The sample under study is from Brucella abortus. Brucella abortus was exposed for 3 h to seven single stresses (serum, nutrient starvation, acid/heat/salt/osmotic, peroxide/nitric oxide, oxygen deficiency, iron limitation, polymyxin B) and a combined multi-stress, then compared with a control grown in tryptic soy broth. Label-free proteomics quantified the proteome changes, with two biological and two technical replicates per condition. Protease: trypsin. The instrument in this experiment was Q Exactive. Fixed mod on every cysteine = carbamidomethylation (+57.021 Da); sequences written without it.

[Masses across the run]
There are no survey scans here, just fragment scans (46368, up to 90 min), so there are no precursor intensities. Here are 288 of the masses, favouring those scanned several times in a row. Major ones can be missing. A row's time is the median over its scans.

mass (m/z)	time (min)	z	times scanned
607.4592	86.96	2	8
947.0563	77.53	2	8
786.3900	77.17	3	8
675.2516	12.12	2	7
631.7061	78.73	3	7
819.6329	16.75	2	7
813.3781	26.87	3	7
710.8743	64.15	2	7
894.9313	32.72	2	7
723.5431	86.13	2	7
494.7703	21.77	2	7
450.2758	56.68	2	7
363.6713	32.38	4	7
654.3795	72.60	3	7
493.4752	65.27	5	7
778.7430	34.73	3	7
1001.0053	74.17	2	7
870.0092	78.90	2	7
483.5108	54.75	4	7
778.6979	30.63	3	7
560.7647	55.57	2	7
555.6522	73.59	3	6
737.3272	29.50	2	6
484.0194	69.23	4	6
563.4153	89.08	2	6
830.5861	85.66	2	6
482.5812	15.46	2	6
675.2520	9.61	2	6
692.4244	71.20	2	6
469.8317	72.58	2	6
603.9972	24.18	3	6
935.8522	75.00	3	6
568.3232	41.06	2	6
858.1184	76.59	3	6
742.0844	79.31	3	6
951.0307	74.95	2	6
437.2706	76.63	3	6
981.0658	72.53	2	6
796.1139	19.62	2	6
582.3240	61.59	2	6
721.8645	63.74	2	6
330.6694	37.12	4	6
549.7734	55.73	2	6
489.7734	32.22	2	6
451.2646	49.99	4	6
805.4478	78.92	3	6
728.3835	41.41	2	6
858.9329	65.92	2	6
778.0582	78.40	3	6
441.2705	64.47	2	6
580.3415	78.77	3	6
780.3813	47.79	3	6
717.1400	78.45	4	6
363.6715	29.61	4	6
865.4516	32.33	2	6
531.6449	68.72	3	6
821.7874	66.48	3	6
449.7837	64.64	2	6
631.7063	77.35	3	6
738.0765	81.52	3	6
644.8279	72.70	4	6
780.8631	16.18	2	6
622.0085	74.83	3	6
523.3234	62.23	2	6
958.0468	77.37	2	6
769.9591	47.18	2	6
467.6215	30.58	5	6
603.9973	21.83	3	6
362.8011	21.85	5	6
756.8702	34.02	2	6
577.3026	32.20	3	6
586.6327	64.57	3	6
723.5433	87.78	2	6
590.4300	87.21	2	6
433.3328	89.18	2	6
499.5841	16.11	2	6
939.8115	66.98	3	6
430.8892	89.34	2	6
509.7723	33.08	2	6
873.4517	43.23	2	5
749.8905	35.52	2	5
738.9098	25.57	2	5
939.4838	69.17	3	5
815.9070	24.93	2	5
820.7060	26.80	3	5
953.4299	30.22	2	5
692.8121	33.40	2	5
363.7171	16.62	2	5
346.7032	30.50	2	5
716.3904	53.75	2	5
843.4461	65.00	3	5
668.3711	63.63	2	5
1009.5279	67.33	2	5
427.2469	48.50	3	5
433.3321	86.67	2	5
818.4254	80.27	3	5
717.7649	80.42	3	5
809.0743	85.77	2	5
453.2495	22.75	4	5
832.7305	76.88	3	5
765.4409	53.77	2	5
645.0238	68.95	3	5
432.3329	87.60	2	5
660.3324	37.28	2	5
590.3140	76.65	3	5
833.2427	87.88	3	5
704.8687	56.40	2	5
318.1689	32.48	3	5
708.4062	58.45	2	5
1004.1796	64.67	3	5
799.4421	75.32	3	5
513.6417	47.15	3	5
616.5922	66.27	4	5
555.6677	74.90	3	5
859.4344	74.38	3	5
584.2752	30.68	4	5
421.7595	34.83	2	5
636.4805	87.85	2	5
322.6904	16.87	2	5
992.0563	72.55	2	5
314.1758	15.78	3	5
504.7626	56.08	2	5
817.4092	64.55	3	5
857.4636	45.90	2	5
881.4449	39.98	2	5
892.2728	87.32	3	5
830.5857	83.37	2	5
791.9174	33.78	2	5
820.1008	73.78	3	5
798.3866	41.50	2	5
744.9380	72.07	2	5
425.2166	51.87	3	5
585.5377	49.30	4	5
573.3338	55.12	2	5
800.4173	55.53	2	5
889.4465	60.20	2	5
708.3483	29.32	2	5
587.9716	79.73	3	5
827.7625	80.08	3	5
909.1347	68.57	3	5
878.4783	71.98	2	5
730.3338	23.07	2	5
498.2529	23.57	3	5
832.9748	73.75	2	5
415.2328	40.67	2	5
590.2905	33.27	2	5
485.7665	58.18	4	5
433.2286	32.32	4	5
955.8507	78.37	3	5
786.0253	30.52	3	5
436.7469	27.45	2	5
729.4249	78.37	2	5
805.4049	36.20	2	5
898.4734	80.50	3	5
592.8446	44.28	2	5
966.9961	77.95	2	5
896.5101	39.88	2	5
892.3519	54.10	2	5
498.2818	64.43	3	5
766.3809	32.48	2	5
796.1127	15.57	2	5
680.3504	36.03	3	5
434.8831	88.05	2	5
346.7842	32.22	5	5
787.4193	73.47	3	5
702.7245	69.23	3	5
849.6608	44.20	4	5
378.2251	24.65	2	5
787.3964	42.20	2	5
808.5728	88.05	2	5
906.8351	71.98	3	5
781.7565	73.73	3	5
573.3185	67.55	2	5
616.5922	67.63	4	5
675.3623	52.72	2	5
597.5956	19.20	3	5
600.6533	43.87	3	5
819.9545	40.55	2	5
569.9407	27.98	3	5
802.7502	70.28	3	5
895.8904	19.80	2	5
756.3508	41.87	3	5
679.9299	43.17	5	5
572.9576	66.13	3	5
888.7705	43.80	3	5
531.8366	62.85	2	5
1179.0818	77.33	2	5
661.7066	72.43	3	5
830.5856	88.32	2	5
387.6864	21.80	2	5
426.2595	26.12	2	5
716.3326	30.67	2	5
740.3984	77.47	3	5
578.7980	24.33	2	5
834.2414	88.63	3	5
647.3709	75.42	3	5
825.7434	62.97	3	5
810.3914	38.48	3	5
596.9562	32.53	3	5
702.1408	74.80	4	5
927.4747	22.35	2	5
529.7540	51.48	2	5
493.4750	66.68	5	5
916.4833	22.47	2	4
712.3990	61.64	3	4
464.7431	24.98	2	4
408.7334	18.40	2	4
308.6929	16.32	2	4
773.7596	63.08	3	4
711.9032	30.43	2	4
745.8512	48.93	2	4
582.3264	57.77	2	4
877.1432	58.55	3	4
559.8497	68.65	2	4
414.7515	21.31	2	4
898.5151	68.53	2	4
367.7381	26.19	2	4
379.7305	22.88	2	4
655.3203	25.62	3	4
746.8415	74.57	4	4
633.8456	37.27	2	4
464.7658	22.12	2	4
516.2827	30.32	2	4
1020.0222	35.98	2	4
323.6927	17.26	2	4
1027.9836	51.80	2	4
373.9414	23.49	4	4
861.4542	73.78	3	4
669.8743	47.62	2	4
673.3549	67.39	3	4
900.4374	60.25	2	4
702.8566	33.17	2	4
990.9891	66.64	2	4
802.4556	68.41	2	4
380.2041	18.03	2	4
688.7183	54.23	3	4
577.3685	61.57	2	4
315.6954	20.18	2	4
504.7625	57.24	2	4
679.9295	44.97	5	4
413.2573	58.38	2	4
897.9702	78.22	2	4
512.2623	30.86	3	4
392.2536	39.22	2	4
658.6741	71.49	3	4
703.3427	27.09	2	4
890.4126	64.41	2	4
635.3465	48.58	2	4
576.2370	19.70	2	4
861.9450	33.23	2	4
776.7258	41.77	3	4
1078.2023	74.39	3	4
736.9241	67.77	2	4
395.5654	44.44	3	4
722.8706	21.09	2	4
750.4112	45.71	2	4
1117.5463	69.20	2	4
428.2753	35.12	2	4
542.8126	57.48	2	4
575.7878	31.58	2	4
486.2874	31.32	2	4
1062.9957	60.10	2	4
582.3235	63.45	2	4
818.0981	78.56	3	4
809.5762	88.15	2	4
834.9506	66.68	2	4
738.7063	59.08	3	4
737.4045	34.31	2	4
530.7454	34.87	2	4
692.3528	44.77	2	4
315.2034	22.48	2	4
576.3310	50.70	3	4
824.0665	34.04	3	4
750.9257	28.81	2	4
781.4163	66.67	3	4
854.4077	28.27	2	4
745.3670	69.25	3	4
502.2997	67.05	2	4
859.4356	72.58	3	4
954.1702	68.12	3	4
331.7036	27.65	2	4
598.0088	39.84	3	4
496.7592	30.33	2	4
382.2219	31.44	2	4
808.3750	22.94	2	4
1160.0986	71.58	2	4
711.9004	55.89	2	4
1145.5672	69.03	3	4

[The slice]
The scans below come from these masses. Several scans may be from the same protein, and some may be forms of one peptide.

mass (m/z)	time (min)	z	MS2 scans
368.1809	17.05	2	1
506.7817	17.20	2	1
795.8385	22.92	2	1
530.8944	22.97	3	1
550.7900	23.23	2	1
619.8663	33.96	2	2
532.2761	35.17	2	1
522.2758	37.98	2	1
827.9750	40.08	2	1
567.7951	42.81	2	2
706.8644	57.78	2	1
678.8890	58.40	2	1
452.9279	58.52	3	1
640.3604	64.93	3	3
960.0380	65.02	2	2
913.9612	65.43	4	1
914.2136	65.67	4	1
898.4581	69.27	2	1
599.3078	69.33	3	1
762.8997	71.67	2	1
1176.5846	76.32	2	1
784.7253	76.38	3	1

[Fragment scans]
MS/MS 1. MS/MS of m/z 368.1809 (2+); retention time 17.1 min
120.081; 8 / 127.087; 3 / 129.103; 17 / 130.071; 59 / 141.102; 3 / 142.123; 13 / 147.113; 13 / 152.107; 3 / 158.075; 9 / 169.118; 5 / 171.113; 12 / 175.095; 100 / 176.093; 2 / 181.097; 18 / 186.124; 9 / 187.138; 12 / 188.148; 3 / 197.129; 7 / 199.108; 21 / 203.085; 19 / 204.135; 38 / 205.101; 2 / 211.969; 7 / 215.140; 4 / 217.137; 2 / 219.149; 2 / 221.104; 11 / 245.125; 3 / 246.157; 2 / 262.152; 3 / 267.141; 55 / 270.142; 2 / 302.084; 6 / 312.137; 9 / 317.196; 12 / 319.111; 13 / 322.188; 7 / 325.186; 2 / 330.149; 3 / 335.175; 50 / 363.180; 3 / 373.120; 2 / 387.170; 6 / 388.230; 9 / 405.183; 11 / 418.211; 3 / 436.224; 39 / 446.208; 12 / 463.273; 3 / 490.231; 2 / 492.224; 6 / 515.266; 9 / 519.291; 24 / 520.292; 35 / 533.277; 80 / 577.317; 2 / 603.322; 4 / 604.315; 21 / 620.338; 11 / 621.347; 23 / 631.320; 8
Fragment annotation: 147.113 -> y1 +K, 204.135 -> y2 +G, 335.175 -> y3 +M, 436.224 -> y4 +T, 533.277 -> y5 +P, 267.141 -> y5++, 604.315 -> y6 +A, 203.085 -> b2 +MA, 129.103 -> y1-H2O, 186.124 -> y2-H2O, 418.211 -> y4-H2O, 515.266 -> y5-H2O, 312.137 -> PTM-H2O internal, 330.149 -> PTM internal, 387.170 -> PTMG internal
Candidate sequences:
1) MAPTMGK 99%
Source protein: Tryptophan synthase beta chain (trpB, Q57AF0)

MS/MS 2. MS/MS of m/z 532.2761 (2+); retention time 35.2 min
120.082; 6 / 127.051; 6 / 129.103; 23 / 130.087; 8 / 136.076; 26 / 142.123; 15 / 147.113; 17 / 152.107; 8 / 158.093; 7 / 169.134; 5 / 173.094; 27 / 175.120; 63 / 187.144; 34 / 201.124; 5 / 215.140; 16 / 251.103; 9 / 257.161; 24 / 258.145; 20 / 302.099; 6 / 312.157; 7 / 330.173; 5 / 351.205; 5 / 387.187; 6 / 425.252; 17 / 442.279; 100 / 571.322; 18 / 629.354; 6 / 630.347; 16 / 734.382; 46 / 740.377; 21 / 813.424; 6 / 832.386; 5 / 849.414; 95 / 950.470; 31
Fragment annotation: 175.120 -> y1 +R, 442.279 -> y4 +PGL, 571.322 -> y5 +E, 734.382 -> y6 +Y, 849.414 -> y7 +D, 950.470 -> y8 +T, 215.140 -> b2 +LT, 158.093 -> y1-NH3, 425.252 -> y4-NH3, 832.386 -> y7-NH3, 312.157 -> b3-H2O, 187.144 -> a2, 136.076 -> imm. Y
Candidate sequences:
1) LTDYEPGLR 99%
Source protein: Small ribosomal subunit protein uS9 (rpsI, Q57DW2)

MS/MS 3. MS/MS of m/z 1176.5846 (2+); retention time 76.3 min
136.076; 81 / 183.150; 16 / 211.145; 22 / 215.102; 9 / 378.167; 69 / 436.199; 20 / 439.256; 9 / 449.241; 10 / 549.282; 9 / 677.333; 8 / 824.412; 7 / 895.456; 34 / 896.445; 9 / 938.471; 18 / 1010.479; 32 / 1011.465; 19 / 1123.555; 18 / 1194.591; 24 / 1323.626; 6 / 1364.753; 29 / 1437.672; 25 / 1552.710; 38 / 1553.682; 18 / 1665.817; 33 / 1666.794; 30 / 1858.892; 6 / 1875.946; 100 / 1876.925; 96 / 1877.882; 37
Fragment annotation: 436.199 -> y3 +CTR, 549.282 -> y4 +L, 677.333 -> y5 +Q, 824.412 -> y6 +F, 895.456 -> y7 +A, 1010.479 -> y8 +D, 1123.555 -> y9 +L, 1194.591 -> y10 +A, 1323.626 -> y11 +E, 1437.672 -> y12 +N, 1552.710 -> y13 +D, 1665.817 -> y14 +L, 1875.946 -> y16 +PI, 938.471 -> y16++, 215.102 -> b2 +VD, 378.167 -> b3 +Y, 1858.892 -> y16-NH3, 183.150 -> PI-CO internal, 211.145 -> PI internal, 439.256 -> PILD internal, 136.076 -> imm. Y
Candidate sequences:
1) VDYVPILDNEALDAFQLCTR 99%
Source protein: Tryptophan synthase beta chain (trpB, Q57AF0)

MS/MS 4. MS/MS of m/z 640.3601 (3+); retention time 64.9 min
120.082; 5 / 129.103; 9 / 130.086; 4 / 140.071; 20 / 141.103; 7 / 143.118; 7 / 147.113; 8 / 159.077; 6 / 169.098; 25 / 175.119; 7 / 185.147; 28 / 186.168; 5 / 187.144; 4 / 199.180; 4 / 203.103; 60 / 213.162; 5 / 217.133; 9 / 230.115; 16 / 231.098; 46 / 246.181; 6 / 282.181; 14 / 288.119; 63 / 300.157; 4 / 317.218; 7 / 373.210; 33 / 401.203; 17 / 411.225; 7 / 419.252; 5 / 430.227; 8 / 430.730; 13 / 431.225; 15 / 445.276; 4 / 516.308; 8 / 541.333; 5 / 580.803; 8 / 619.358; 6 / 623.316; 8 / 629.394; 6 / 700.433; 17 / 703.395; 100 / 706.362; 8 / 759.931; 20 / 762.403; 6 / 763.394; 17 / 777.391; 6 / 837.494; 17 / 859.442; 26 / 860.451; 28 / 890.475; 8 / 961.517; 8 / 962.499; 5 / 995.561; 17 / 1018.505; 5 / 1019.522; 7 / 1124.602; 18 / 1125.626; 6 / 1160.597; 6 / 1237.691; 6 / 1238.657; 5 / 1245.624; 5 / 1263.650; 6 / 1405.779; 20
Fragment annotation: 147.113 -> y1 +K, 246.181 -> y2 +V, 317.218 -> y3 +A, 445.276 -> y4 +Q, 516.308 -> y5 +A, 629.394 -> y6 +I, 700.433 -> y7 +A, 837.494 -> y8 +H, 419.252 -> y8++, 995.561 -> y10 +SA, 1124.602 -> y11 +E, 1237.691 -> y12 +L, 1405.779 -> y14 +PA, 703.395 -> y14++, 759.931 -> y15++ +I, 231.098 -> b2 +TE, 288.119 -> b3 +G, 401.203 -> b4 +I, 129.103 -> y1-H2O, 130.086 -> y1-NH3, 203.103 -> a2, 373.210 -> a4, 141.103 -> PA-CO internal, 159.077 -> SA internal, 169.098 -> PA internal, 282.181 -> IPA internal, 300.157 -> EGI internal, 411.225 -> PALE internal
Candidate sequences:
1) TEGIIPALESAHAIAQAVK 99%
Source protein: Tryptophan synthase beta chain (trpB, Q57AF0)

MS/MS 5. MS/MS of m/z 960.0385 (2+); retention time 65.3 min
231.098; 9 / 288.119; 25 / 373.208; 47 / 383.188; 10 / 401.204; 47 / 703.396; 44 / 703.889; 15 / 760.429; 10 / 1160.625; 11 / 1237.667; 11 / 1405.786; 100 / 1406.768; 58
The same neutral mass as scan 4, in a different charge state and at about the same time. The peaks in common include that scan's b2, b3, b4, y14 and y14++.
Fragment annotation: 1405.786 -> y14, 703.396 -> y14++, 231.098 -> b2 +TE, 288.119 -> b3 +G, 401.204 -> b4 +I, 373.208 -> a4
Candidate sequences:
1) TEGIIPALESAHAIAQAVK 90%
Source protein: Tryptophan synthase beta chain (trpB, Q57AF0)

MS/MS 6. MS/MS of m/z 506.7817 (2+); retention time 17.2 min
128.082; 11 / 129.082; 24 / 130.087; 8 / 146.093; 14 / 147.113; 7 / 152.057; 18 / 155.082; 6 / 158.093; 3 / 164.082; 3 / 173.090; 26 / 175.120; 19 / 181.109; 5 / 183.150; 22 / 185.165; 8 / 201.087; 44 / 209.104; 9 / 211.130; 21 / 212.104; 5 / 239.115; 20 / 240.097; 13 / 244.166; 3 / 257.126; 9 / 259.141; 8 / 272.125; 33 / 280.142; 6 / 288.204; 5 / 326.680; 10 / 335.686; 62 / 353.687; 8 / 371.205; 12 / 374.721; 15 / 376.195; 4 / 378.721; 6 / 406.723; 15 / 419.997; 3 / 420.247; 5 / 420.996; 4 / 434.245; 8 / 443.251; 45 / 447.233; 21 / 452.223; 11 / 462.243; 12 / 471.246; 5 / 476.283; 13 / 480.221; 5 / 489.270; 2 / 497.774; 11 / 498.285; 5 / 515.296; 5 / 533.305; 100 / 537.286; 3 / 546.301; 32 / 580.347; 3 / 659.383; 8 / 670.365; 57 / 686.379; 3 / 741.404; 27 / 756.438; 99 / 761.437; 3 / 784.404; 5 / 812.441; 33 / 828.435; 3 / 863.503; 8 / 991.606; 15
Fragment annotation: 175.120 -> y1 +R, 376.195 -> y3 +SN, 447.233 -> y4 +A, 546.301 -> y5 +V, 659.383 -> y6 +I, 756.438 -> y7 +P, 378.721 -> y7++, 257.126 -> b2 +QQ, 158.093 -> y1-NH3, 434.245 -> y8-NH3++, 239.115 -> b2-H2O, 240.097 -> b2-NH3, 497.774 -> parent-H2O++
Candidate sequences:
1) QQPIVASNR 99%
Source protein: Small ribosomal subunit protein uS9 (rpsI, Q57DW2)

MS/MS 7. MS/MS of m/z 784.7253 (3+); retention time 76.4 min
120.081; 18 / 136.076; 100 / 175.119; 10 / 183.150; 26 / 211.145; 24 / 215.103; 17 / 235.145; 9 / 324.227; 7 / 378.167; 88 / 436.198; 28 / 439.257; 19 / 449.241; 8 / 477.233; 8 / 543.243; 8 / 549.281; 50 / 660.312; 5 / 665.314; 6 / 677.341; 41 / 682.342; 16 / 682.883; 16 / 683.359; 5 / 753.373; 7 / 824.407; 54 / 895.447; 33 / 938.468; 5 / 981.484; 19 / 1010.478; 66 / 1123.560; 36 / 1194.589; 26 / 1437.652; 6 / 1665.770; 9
Same neutral mass as scan 3, at another charge and at about the same time. The peaks in common include that scan's y4, y5, y6, y7, y8, y9, y10 and y16++.
Fragment annotation: 175.119 -> y1 +R, 436.198 -> y3 +CT, 549.281 -> y4 +L, 677.341 -> y5 +Q, 824.407 -> y6 +F, 895.447 -> y7 +A, 1010.478 -> y8 +D, 1123.560 -> y9 +L, 1194.589 -> y10 +A, 938.468 -> y16++, 215.103 -> b2 +VD, 378.167 -> b3 +Y, 477.233 -> b4 +V, 660.312 -> y5-NH3, 449.241 -> a4, 183.150 -> PI-CO internal, 211.145 -> PI internal, 324.227 -> PIL internal, 439.257 -> PILD internal, 682.342 -> PILDNE internal, 120.081 -> imm. F, 136.076 -> imm. Y
Candidate sequences:
1) VDYVPILDNEALDAFQLCTR 99%
Source protein: Tryptophan synthase beta chain (trpB, Q57AF0)

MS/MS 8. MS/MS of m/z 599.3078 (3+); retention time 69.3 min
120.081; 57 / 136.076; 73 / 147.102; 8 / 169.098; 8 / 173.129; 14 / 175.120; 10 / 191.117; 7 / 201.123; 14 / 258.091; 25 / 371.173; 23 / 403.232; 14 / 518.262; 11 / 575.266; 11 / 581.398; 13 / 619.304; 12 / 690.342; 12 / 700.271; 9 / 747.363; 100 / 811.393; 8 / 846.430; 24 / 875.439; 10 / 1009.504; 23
Fragment annotation: 175.120 -> y1 +R, 403.232 -> y3 +VE, 518.262 -> y4 +D, 619.304 -> y5 +T, 690.342 -> y6 +A, 747.363 -> y7 +G, 846.430 -> y8 +V, 1009.504 -> y9 +Y, 575.266 -> b5, 258.091 -> PC internal, 371.173 -> LPC internal, 120.081 -> imm. F, 136.076 -> imm. Y
Candidate sequences:
1) FGLPCIVYVGATDVER 99%
Source protein: Tryptophan synthase beta chain (trpB, Q57AF0)

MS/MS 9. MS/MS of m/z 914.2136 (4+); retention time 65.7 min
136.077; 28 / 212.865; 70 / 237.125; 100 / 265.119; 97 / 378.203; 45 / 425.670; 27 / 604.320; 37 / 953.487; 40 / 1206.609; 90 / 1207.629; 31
Fragment annotation: 953.487 -> y8, 1206.609 -> y11 +PGV, 265.119 -> b2 +TY, 378.203 -> b3 +L, 237.125 -> a2, 136.077 -> imm. Y
Candidate sequences:
1) TYLLQNADGQILEGHSVSAGLDYPGVGPEHSWLK picked at isotope +2 60%
Source protein: Tryptophan synthase beta chain (trpB, Q57AF0), if the peptide is right

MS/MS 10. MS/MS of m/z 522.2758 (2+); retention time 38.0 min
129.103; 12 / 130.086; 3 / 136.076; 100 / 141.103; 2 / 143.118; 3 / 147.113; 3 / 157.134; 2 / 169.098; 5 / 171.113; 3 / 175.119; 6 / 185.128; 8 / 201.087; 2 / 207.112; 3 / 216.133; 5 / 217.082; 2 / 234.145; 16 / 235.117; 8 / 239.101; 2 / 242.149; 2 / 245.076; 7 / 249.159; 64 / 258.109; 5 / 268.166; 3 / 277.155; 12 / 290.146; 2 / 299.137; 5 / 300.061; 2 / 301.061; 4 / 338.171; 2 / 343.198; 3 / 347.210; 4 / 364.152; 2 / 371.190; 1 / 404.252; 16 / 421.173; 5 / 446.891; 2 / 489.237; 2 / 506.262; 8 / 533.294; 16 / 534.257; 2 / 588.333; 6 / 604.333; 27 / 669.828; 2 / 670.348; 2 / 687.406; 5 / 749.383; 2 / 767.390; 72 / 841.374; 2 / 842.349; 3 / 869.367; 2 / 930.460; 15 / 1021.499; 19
Fragment annotation: 147.113 -> y1 +K, 234.145 -> y2 +S, 404.252 -> y4 +GL, 533.294 -> y5 +E, 604.333 -> y6 +A, 767.390 -> y7 +Y, 930.460 -> y8 +Y, 277.155 -> b2 +LY, 129.103 -> y1-H2O, 130.086 -> y1-NH3, 216.133 -> y2-H2O, 749.383 -> y7-H2O, 249.159 -> a2, 143.118 -> GL-CO internal, 171.113 -> GL internal, 201.087 -> AE internal, 258.109 -> AEG internal, 364.152 -> YAE internal, 371.190 -> AEGL internal, 421.173 -> YAEG internal, 136.076 -> imm. Y
Candidate sequences:
1) LYYAEGLSK 99%
Source protein: Tryptophan synthase beta chain (trpB, Q57AF0)

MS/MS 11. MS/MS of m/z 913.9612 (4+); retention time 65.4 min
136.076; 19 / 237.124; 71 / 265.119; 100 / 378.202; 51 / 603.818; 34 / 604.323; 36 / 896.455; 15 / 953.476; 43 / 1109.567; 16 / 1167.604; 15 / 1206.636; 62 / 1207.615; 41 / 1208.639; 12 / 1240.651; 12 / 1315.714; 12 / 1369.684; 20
Fragment annotation: 896.455 -> y7, 953.476 -> y8 +G, 1109.567 -> y10 +GV, 1206.636 -> y11 +P, 603.818 -> y11++, 1369.684 -> y12 +Y, 265.119 -> b2 +TY, 378.202 -> b3 +L, 237.124 -> a2, 136.076 -> imm. Y, 604.323 -> y11++ M+1
Candidate sequences:
1) TYLLQNADGQILEGHSVSAGLDYPGVGPEHSWLK picked at isotope +1 60%
Source protein: Tryptophan synthase beta chain (trpB, Q57AF0), if the peptide is right

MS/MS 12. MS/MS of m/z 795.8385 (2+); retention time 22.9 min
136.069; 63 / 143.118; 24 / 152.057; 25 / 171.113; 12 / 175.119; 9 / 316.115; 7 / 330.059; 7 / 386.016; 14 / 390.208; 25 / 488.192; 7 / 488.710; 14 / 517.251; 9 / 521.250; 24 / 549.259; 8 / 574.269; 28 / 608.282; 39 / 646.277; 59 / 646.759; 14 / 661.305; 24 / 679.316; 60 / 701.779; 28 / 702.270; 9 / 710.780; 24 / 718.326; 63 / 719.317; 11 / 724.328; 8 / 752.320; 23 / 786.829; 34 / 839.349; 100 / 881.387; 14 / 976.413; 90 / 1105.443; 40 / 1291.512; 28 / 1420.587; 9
Fragment annotation: 175.119 -> y1 +R, 390.208 -> y4 +SAG, 521.250 -> y5 +M, 608.282 -> y6 +S, 679.316 -> y7 +A, 839.349 -> y8 +C, 976.413 -> y9 +H, 488.710 -> y9++, 1105.443 -> y10 +E, 1291.512 -> y12 +GE, 710.780 -> y13++ +E, 171.113 -> b2 +GL, 752.320 -> b7, 661.305 -> y7-H2O, 701.779 -> y13-H2O++, 702.270 -> y13-NH3++, 143.118 -> a2, 724.328 -> a7, 786.829 -> parent-H2O++, 316.115 -> EGE internal
Candidate sequences:
1) GLEGEEHCASMSAGR 99%
Source protein: Tryptophan synthase beta chain (trpB, Q57AF0)

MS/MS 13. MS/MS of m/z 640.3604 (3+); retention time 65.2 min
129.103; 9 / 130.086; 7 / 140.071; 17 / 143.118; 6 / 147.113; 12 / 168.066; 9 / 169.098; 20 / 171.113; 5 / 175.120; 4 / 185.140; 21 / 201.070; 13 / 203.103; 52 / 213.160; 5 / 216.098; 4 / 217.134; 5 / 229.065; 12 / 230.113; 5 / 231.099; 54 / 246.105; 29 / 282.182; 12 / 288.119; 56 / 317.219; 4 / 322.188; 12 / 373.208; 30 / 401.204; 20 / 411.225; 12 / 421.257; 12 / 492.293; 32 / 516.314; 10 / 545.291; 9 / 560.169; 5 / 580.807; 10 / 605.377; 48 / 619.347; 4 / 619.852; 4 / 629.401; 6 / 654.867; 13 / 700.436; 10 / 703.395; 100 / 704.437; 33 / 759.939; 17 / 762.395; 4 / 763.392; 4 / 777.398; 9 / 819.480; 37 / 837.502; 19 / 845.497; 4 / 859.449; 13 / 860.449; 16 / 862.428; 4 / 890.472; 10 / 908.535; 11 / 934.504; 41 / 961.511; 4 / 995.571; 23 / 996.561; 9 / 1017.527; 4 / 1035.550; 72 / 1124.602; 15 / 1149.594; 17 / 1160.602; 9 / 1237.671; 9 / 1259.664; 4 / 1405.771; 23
Same precursor as scan 4 and at about the same time. The peaks in common include scan 4's y7, y8, y10, y11, y12, y14, y14++ and y15++.
Fragment annotation: 147.113 -> y1 +K, 317.219 -> y3 +AV, 516.314 -> y5 +AQ, 629.401 -> y6 +I, 700.436 -> y7 +A, 837.502 -> y8 +H, 908.535 -> y9 +A, 995.571 -> y10 +S, 1124.602 -> y11 +E, 1237.671 -> y12 +L, 619.347 -> y12++, 654.867 -> y13++ +A, 1405.771 -> y14 +P, 703.395 -> y14++, 759.939 -> y15++ +I, 231.099 -> b2 +TE, 288.119 -> b3 +G, 401.204 -> b4 +I, 129.103 -> y1-H2O, 130.086 -> y1-NH3, 203.103 -> a2, 373.208 -> a4, 143.118 -> GI-CO internal, 169.098 -> PA internal, 171.113 -> GI internal, 282.182 -> IPA internal, 411.225 -> PALE internal, 619.852 -> y12++ M+1
Candidate sequences:
1) TEGIIPALESAHAIAQAVK 99%
Source protein: Tryptophan synthase beta chain (trpB, Q57AF0)
Further peaks fit a co-eluting peptide: MNTDDVLAVFR, 2+, precursor 640.82. Ions: 175.120 -> y1, 322.188 -> y2, 421.257 -> y3, 492.293 -> y4, 605.377 -> y5, 934.504 -> y8, 1035.550 -> y9, 1149.594 -> y10

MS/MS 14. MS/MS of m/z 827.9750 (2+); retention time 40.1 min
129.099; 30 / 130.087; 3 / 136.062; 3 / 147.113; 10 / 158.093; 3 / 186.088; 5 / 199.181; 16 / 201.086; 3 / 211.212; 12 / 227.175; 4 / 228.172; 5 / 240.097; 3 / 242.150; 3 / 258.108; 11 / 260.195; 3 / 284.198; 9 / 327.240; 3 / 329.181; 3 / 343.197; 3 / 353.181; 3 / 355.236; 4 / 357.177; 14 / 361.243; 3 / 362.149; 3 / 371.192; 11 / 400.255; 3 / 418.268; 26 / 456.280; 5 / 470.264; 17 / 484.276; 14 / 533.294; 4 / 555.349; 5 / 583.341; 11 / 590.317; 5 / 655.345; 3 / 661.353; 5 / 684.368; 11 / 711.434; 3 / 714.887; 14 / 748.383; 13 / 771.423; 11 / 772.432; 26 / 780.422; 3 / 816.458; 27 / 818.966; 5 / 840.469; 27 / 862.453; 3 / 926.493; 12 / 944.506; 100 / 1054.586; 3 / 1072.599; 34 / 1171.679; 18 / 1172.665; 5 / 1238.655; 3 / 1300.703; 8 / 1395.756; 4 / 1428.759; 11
Fragment annotation: 147.113 -> y1 +K, 260.195 -> y2 +L, 361.243 -> y3 +T, 418.268 -> y4 +G, 533.294 -> y5 +N[+0.9840], 590.317 -> y6 +G, 661.353 -> y7 +A, 748.383 -> y8 +S, 944.506 -> y10 +PV, 1072.599 -> y11 +K, 1171.679 -> y12 +V, 1300.703 -> y13 +E, 1428.759 -> y15 +GA, 714.887 -> y15++, 771.423 -> y16++ +L, 227.175 -> b2 +LL, 284.198 -> b3 +G, 355.236 -> b4 +A, 484.276 -> b5 +E, 583.341 -> b6 +V, 711.434 -> b7 +K, 1395.756 -> b15, 130.087 -> y1-NH3, 400.255 -> y4-H2O, 926.493 -> y10-H2O, 1054.586 -> y11-H2O, 199.181 -> a2, 327.240 -> a4, 456.280 -> a5, 555.349 -> a6, 818.966 -> parent-H2O++, 201.086 -> AE internal, 228.172 -> VK internal, 240.097 -> GAE-H2O internal, 242.150 -> LGA internal, 258.108 -> GAE internal, 357.177 -> GAEV internal, 371.192 -> LGAE internal
Candidate sequences:
1) LLGAEVKPVSAGN[+0.9840]GTLK 99%
Source protein: Tryptophan synthase beta chain (trpB, Q57AF0)

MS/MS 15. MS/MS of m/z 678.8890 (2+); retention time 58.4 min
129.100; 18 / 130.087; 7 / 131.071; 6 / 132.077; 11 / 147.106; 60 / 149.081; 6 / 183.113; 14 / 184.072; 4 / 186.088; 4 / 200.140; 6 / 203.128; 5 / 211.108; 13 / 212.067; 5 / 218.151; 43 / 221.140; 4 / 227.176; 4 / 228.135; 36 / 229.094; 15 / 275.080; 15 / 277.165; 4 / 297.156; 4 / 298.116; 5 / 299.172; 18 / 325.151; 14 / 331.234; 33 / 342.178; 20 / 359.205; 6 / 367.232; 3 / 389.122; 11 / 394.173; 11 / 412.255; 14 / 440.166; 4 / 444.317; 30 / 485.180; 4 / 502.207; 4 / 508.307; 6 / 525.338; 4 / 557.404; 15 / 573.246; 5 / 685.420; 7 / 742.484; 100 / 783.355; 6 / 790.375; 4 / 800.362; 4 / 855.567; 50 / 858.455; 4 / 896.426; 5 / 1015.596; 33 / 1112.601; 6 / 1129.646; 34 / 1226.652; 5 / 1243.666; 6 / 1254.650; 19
Fragment annotation: 218.151 -> y2 +AK, 331.234 -> y3 +L, 444.317 -> y4 +L, 557.404 -> y5 +I, 742.484 -> y7 +GQ, 855.567 -> y8 +L, 1015.596 -> y9 +C, 508.307 -> y9++, 1129.646 -> y10 +N, 228.135 -> b2 +IN, 342.178 -> b3 +N, 502.207 -> b4 +C, 800.362 -> b7 +LGQ, 130.087 -> y1-NH3, 1112.601 -> y10-NH3, 1226.652 -> y11-NH3, 211.108 -> b2-NH3, 325.151 -> b3-NH3, 485.180 -> b4-NH3, 783.355 -> b7-NH3, 896.426 -> b8-NH3, 200.140 -> a2, 186.088 -> GQ internal, 227.176 -> IL internal, 229.094 -> NN internal, 275.080 -> NC internal, 299.172 -> LGQ internal, 389.122 -> NNC internal, 412.255 -> LGQI internal
Candidate sequences:
1) INNCLGQILLAK 99%
Source protein: Tryptophan synthase beta chain (trpB, Q57AF0)

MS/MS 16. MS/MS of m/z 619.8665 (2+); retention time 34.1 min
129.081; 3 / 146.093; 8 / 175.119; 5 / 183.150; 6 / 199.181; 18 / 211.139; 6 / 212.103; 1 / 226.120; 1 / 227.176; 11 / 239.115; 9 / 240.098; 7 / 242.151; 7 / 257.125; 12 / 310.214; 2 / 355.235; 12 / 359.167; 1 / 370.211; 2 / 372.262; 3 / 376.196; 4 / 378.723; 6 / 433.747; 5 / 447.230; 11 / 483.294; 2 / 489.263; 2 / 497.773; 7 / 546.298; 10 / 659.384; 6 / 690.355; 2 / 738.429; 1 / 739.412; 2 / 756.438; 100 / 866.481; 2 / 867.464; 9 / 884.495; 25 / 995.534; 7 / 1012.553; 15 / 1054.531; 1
Against scan 6, this peptide measures about 226.17 Da heavier. The peaks in common include that scan's y1, y3, y4, y5, y6, y7 and y7++. Moved by the same mass: scan 6's b2 to 483.294 (b4 here).
Fragment annotation: 175.119 -> y1 +R, 376.196 -> y3 +SN, 447.230 -> y4 +A, 546.298 -> y5 +V, 659.384 -> y6 +I, 756.438 -> y7 +P, 378.723 -> y7++, 884.495 -> y8 +Q, 1012.553 -> y9 +Q, 227.176 -> b2 +IL, 355.235 -> b3 +Q, 483.294 -> b4 +Q, 359.167 -> y3-NH3, 738.429 -> y7-H2O, 739.412 -> y7-NH3, 370.211 -> y7-NH3++, 866.481 -> y8-H2O, 867.464 -> y8-NH3, 433.747 -> y8-H2O++, 995.534 -> y9-NH3, 497.773 -> y9-H2O++, 199.181 -> a2, 226.120 -> QP internal, 242.151 -> LQ internal, 257.125 -> QQ internal, 310.214 -> PIV internal
Candidate sequences:
1) ILQQPIVASNR 99%
Source protein: Small ribosomal subunit protein uS9 (rpsI, Q57DW2)

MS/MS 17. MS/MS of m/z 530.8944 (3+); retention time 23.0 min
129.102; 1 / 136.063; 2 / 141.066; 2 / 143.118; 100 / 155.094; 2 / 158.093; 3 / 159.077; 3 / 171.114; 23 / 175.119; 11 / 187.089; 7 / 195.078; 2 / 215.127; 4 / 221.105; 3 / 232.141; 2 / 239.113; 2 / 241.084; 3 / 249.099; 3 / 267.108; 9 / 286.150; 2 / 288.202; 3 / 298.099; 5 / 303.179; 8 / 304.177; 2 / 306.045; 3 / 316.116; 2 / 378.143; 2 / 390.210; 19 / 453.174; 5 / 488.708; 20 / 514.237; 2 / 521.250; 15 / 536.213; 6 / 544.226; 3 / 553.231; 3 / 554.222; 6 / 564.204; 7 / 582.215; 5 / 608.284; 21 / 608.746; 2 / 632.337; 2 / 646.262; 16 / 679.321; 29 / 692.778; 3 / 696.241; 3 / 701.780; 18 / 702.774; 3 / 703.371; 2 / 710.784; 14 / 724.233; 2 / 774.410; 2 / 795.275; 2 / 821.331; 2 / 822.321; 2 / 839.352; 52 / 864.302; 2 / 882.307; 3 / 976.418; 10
Same neutral mass as scan 12, at another charge and at about the same time. The peaks in common include that scan's y4, y5, y6, y7, y8, y9, y9++ and y13++.
Fragment annotation: 175.119 -> y1 +R, 232.141 -> y2 +G, 303.179 -> y3 +A, 390.210 -> y4 +S, 521.250 -> y5 +M, 608.284 -> y6 +S, 679.321 -> y7 +A, 839.352 -> y8 +C, 976.418 -> y9 +H, 488.708 -> y9++, 553.231 -> y10++ +E, 646.262 -> y12++ +GE, 710.784 -> y13++ +E, 171.114 -> b2 +GL, 158.093 -> y1-NH3, 286.150 -> y3-NH3, 822.321 -> y8-NH3, 544.226 -> y10-H2O++, 608.746 -> y11-H2O++, 701.780 -> y13-H2O++, 143.118 -> a2, 141.066 -> AS-H2O internal, 159.077 -> AS internal, 239.113 -> EH-CO internal, 249.099 -> EH-H2O internal, 267.108 -> EH internal, 298.099 -> HC internal, 316.116 -> EGE internal, 453.174 -> GEEH internal
Candidate sequences:
1) GLEGEEHCASMSAGR 99%
Source protein: Tryptophan synthase beta chain (trpB, Q57AF0)

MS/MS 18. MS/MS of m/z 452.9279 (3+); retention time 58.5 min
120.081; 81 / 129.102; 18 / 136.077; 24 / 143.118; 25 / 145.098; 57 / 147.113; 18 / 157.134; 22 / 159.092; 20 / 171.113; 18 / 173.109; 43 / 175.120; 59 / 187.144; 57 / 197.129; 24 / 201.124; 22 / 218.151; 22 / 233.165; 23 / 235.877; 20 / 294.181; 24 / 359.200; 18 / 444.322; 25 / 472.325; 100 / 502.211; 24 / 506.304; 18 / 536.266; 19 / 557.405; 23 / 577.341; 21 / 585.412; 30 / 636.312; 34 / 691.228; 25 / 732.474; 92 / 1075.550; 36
The same neutral mass as scan 15, in a different charge state and at about the same time. Shared peaks include scan 15's b4, y2, y4 and y5.
Fragment annotation: 147.113 -> y1 +K, 218.151 -> y2 +A, 444.322 -> y4 +LL, 557.405 -> y5 +I, 502.211 -> b4, 129.102 -> y1-H2O, 201.124 -> y2-NH3
Candidate sequences:
1) INNCLGQILLAK 90%
Source protein: Tryptophan synthase beta chain (trpB, Q57AF0)

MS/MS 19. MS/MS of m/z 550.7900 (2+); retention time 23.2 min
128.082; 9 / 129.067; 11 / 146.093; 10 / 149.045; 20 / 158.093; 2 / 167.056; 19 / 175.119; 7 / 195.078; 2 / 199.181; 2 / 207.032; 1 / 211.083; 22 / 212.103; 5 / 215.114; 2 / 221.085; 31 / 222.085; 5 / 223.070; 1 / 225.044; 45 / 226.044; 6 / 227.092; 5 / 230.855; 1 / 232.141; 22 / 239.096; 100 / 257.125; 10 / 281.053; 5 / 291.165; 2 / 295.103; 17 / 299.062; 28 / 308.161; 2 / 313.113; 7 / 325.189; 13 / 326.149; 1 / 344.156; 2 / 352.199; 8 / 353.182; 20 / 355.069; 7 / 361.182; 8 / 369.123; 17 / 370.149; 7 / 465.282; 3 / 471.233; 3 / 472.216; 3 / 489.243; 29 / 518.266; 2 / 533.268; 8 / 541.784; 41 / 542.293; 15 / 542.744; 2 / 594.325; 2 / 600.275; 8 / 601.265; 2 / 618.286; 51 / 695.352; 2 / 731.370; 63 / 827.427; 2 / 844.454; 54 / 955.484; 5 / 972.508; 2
Fragment annotation: 175.119 -> y1 +R, 232.141 -> y2 +G, 361.182 -> y3 +E, 489.243 -> y4 +Q, 618.286 -> y5 +E, 731.370 -> y6 +L, 844.454 -> y7 +I, 972.508 -> y8 +Q, 257.125 -> b2 +QQ, 158.093 -> y1-NH3, 215.114 -> y2-NH3, 344.156 -> y3-NH3, 471.233 -> y4-H2O, 472.216 -> y4-NH3, 600.275 -> y5-H2O, 601.265 -> y5-NH3, 827.427 -> y7-NH3, 955.484 -> y8-NH3, 352.199 -> b3-H2O, 353.182 -> b3-NH3, 465.282 -> b4-H2O, 594.325 -> b5-H2O, 541.784 -> parent-H2O++
Candidate sequences:
1) QQILEQEGR 99%
Source protein: Tryptophan synthase beta chain (trpB, Q57AF0)

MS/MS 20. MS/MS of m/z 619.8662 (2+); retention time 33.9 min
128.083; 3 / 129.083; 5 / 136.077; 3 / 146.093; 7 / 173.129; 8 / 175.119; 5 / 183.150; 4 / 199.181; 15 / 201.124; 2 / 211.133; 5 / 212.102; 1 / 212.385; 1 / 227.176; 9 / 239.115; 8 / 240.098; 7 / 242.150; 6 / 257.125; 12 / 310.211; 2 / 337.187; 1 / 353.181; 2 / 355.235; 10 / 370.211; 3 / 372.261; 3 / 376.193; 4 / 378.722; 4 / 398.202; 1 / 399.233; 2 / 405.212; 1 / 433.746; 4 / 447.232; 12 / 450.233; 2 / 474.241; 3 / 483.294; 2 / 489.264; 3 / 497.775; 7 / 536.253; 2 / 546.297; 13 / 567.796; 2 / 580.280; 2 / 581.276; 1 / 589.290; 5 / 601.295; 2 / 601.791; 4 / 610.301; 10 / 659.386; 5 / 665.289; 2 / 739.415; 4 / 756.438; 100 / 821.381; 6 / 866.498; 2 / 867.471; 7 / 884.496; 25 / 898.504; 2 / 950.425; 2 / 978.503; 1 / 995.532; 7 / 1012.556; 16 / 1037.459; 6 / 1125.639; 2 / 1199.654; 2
The same precursor as scan 16 and at about the same time. Recurring here: scan 16's y3, y4, y5, y6, y7, y7++, y8 and y9.
Fragment annotation: 175.119 -> y1 +R, 376.193 -> y3 +SN, 447.232 -> y4 +A, 546.297 -> y5 +V, 659.386 -> y6 +I, 756.438 -> y7 +P, 378.722 -> y7++, 884.496 -> y8 +Q, 1012.556 -> y9 +Q, 1125.639 -> y10 +L, 227.176 -> b2 +IL, 355.235 -> b3 +Q, 483.294 -> b4 +Q, 739.415 -> y7-NH3, 370.211 -> y7-NH3++, 867.471 -> y8-NH3, 433.746 -> y8-H2O++, 995.532 -> y9-NH3, 497.775 -> y9-H2O++, 199.181 -> a2, 242.150 -> LQ internal, 257.125 -> QQ internal, 310.211 -> PIV internal
Candidate sequences:
1) ILQQPIVASNR 99%
Source protein: Small ribosomal subunit protein uS9 (rpsI, Q57DW2)

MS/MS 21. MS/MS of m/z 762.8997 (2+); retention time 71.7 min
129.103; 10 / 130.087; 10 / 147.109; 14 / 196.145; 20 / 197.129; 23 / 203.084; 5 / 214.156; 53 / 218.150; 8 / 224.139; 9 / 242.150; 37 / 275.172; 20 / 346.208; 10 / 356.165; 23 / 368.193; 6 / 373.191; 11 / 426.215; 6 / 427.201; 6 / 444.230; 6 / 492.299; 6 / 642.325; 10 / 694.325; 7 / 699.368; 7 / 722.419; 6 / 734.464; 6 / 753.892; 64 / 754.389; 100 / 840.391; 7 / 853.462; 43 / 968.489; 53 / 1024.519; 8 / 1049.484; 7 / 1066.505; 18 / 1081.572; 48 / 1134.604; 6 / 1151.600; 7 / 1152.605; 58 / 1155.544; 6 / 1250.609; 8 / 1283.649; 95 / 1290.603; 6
Fragment annotation: no assignments
Candidate sequences: no peptide assigned

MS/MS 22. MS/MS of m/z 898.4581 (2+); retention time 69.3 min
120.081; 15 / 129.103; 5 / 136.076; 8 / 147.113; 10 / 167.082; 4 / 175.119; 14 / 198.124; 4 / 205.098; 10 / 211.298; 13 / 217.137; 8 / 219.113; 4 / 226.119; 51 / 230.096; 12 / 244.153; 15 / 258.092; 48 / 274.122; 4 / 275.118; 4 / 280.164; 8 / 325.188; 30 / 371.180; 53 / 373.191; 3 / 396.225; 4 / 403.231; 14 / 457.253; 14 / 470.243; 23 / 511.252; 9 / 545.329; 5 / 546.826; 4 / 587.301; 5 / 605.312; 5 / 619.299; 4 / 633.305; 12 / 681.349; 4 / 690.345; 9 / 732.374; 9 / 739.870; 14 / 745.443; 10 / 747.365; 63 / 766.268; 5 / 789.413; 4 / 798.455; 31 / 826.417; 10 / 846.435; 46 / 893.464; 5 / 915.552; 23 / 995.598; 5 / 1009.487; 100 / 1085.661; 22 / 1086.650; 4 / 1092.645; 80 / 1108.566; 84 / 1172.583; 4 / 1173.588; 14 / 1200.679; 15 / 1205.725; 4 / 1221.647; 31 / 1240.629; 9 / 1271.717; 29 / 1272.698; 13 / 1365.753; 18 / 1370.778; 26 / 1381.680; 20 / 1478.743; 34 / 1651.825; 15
Same neutral mass as scan 8, in a different charge state and at about the same time. Shared peaks include scan 8's y1, y3, y6, y7 and y8.
Fragment annotation: 175.119 -> y1 +R, 403.231 -> y3 +VE, 690.345 -> y6 +ATD, 747.365 -> y7 +G, 846.435 -> y8 +V, 1108.566 -> y10 +VY, 1221.647 -> y11 +I, 1381.680 -> y12 +C, 1478.743 -> y13 +P, 739.870 -> y13++, 205.098 -> b2 +FG, 373.191 -> CIV internal, 470.243 -> PCIV internal, 633.305 -> PCIVY internal, 732.374 -> PCIVYV internal, 120.081 -> imm. F, 136.076 -> imm. Y
Candidate sequences:
1) FGLPCIVYVGATDVER 99%
Source protein: Tryptophan synthase beta chain (trpB, Q57AF0)

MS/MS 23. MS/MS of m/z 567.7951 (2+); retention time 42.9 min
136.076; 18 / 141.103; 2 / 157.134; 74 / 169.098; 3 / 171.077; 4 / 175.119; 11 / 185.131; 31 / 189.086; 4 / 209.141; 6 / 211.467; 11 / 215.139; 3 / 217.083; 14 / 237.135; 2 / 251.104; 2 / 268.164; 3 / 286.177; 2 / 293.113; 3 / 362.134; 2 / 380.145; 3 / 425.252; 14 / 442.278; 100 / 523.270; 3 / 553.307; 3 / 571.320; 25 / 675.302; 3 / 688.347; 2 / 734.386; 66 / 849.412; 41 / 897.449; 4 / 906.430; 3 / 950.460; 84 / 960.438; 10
Relative to scan 2, the neutral mass is about 71.04 Da heavier. Recurring here: scan 2's y1, y4, y5, y6, y7 and y8. Shifted by that mass: that scan's b2 to 286.177 (b3 here).
Fragment annotation: 175.119 -> y1 +R, 442.278 -> y4 +PGL, 571.320 -> y5 +E, 734.386 -> y6 +Y, 849.412 -> y7 +D, 950.460 -> y8 +T, 185.131 -> b2 +AL, 286.177 -> b3 +T, 425.252 -> y4-NH3, 553.307 -> y5-H2O, 523.270 -> y9-H2O++, 268.164 -> b3-H2O, 675.302 -> b6-H2O, 157.134 -> a2, 189.086 -> TD-CO internal, 215.139 -> LT internal, 217.083 -> TD internal, 293.113 -> YE internal, 362.134 -> TDY-H2O internal, 380.145 -> TDY internal, 136.076 -> imm. Y
Candidate sequences:
1) ALTDYEPGLR 99%
Source protein: Small ribosomal subunit protein uS9 (rpsI, Q57DW2)

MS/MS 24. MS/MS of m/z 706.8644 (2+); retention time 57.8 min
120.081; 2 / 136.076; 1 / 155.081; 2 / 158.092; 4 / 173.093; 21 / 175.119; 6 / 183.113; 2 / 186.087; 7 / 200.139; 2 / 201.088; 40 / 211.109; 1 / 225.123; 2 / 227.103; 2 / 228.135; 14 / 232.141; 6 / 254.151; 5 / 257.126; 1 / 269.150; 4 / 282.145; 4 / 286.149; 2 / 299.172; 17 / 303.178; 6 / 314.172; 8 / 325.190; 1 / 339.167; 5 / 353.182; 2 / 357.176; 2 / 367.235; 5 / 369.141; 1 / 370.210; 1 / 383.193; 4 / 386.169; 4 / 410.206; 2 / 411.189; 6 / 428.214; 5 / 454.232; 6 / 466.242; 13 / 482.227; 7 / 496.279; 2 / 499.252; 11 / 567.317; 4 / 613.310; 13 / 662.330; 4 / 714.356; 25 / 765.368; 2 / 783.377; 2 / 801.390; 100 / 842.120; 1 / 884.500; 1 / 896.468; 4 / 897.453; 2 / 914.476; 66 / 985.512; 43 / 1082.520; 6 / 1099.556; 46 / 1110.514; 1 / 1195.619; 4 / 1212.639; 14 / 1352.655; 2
Fragment annotation: 175.119 -> y1 +R, 232.141 -> y2 +G, 303.178 -> y3 +A, 466.242 -> y4 +Y, 613.310 -> y5 +F, 714.356 -> y6 +T, 801.390 -> y7 +S, 914.476 -> y8 +L, 985.512 -> y9 +A, 1099.556 -> y10 +N, 1212.639 -> y11 +L, 201.088 -> b2 +AE, 314.172 -> b3 +L, 428.214 -> b4 +N, 499.252 -> b5 +A, 158.092 -> y1-NH3, 286.149 -> y3-NH3, 896.468 -> y8-H2O, 897.453 -> y8-NH3, 1082.520 -> y10-NH3, 1195.619 -> y11-NH3, 410.206 -> b4-H2O, 411.189 -> b4-NH3, 482.227 -> b5-NH3, 173.093 -> a2, 186.087 -> NA internal, 200.139 -> LN-CO internal, 228.135 -> LN internal, 299.172 -> LNA internal, 339.167 -> ELN-H2O internal, 357.176 -> ELN internal, 120.081 -> imm. F, 136.076 -> imm. Y
Candidate sequences:
1) AELNALSTFYAGR 99%
Source protein: Tryptophan synthase beta chain (trpB, Q57AF0)

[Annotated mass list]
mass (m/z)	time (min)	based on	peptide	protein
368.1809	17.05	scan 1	MAPTMGK	trpB
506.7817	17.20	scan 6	QQPIVASNR	rpsI
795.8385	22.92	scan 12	GLEGEEHCASMSAGR	trpB
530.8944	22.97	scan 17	GLEGEEHCASMSAGR	trpB
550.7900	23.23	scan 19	QQILEQEGR	trpB
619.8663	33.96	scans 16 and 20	ILQQPIVASNR	rpsI
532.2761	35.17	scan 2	LTDYEPGLR	rpsI
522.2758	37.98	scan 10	LYYAEGLSK	trpB
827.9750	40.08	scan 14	LLGAEVKPVSAGN[+0.9840]GTLK	trpB
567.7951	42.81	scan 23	ALTDYEPGLR	rpsI
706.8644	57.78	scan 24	AELNALSTFYAGR	trpB
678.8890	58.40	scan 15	INNCLGQILLAK	trpB
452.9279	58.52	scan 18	INNCLGQILLAK	trpB
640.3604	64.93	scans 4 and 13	TEGIIPALESAHAIAQAVK	trpB
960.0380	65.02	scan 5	TEGIIPALESAHAIAQAVK	trpB
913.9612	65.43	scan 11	TYLLQNADGQILEGHSVSAGLDYPGVGPEHSWLK picked at isotope +1 (uncertain)	trpB, if the peptide is right
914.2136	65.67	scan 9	TYLLQNADGQILEGHSVSAGLDYPGVGPEHSWLK picked at isotope +2 (uncertain)	trpB, if the peptide is right
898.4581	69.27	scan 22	FGLPCIVYVGATDVER	trpB
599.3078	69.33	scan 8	FGLPCIVYVGATDVER	trpB
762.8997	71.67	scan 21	unassigned	-
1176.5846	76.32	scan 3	VDYVPILDNEALDAFQLCTR	trpB
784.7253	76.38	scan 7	VDYVPILDNEALDAFQLCTR	trpB

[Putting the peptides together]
- Scans 1, 3, 4, 5, 7, 8, 10, 12, 13, 14, 15, 17, 18, 19, 22 and 24: 10 peptides of Tryptophan synthase beta chain (trpB, Q57AF0). These scans cover residues 54-66, 70-78, 100-111, 138-153, 163-179, 226-234, 273-287 and 334-379 of its 406 residues. Scans 9 and 11 may belong here too.
- Scans 2, 6, 16, 20 and 23: 4 peptides of Small ribosomal subunit protein uS9 (rpsI, Q57DW2). These scans cover residues 75-85 and 114-123 of its 158 residues.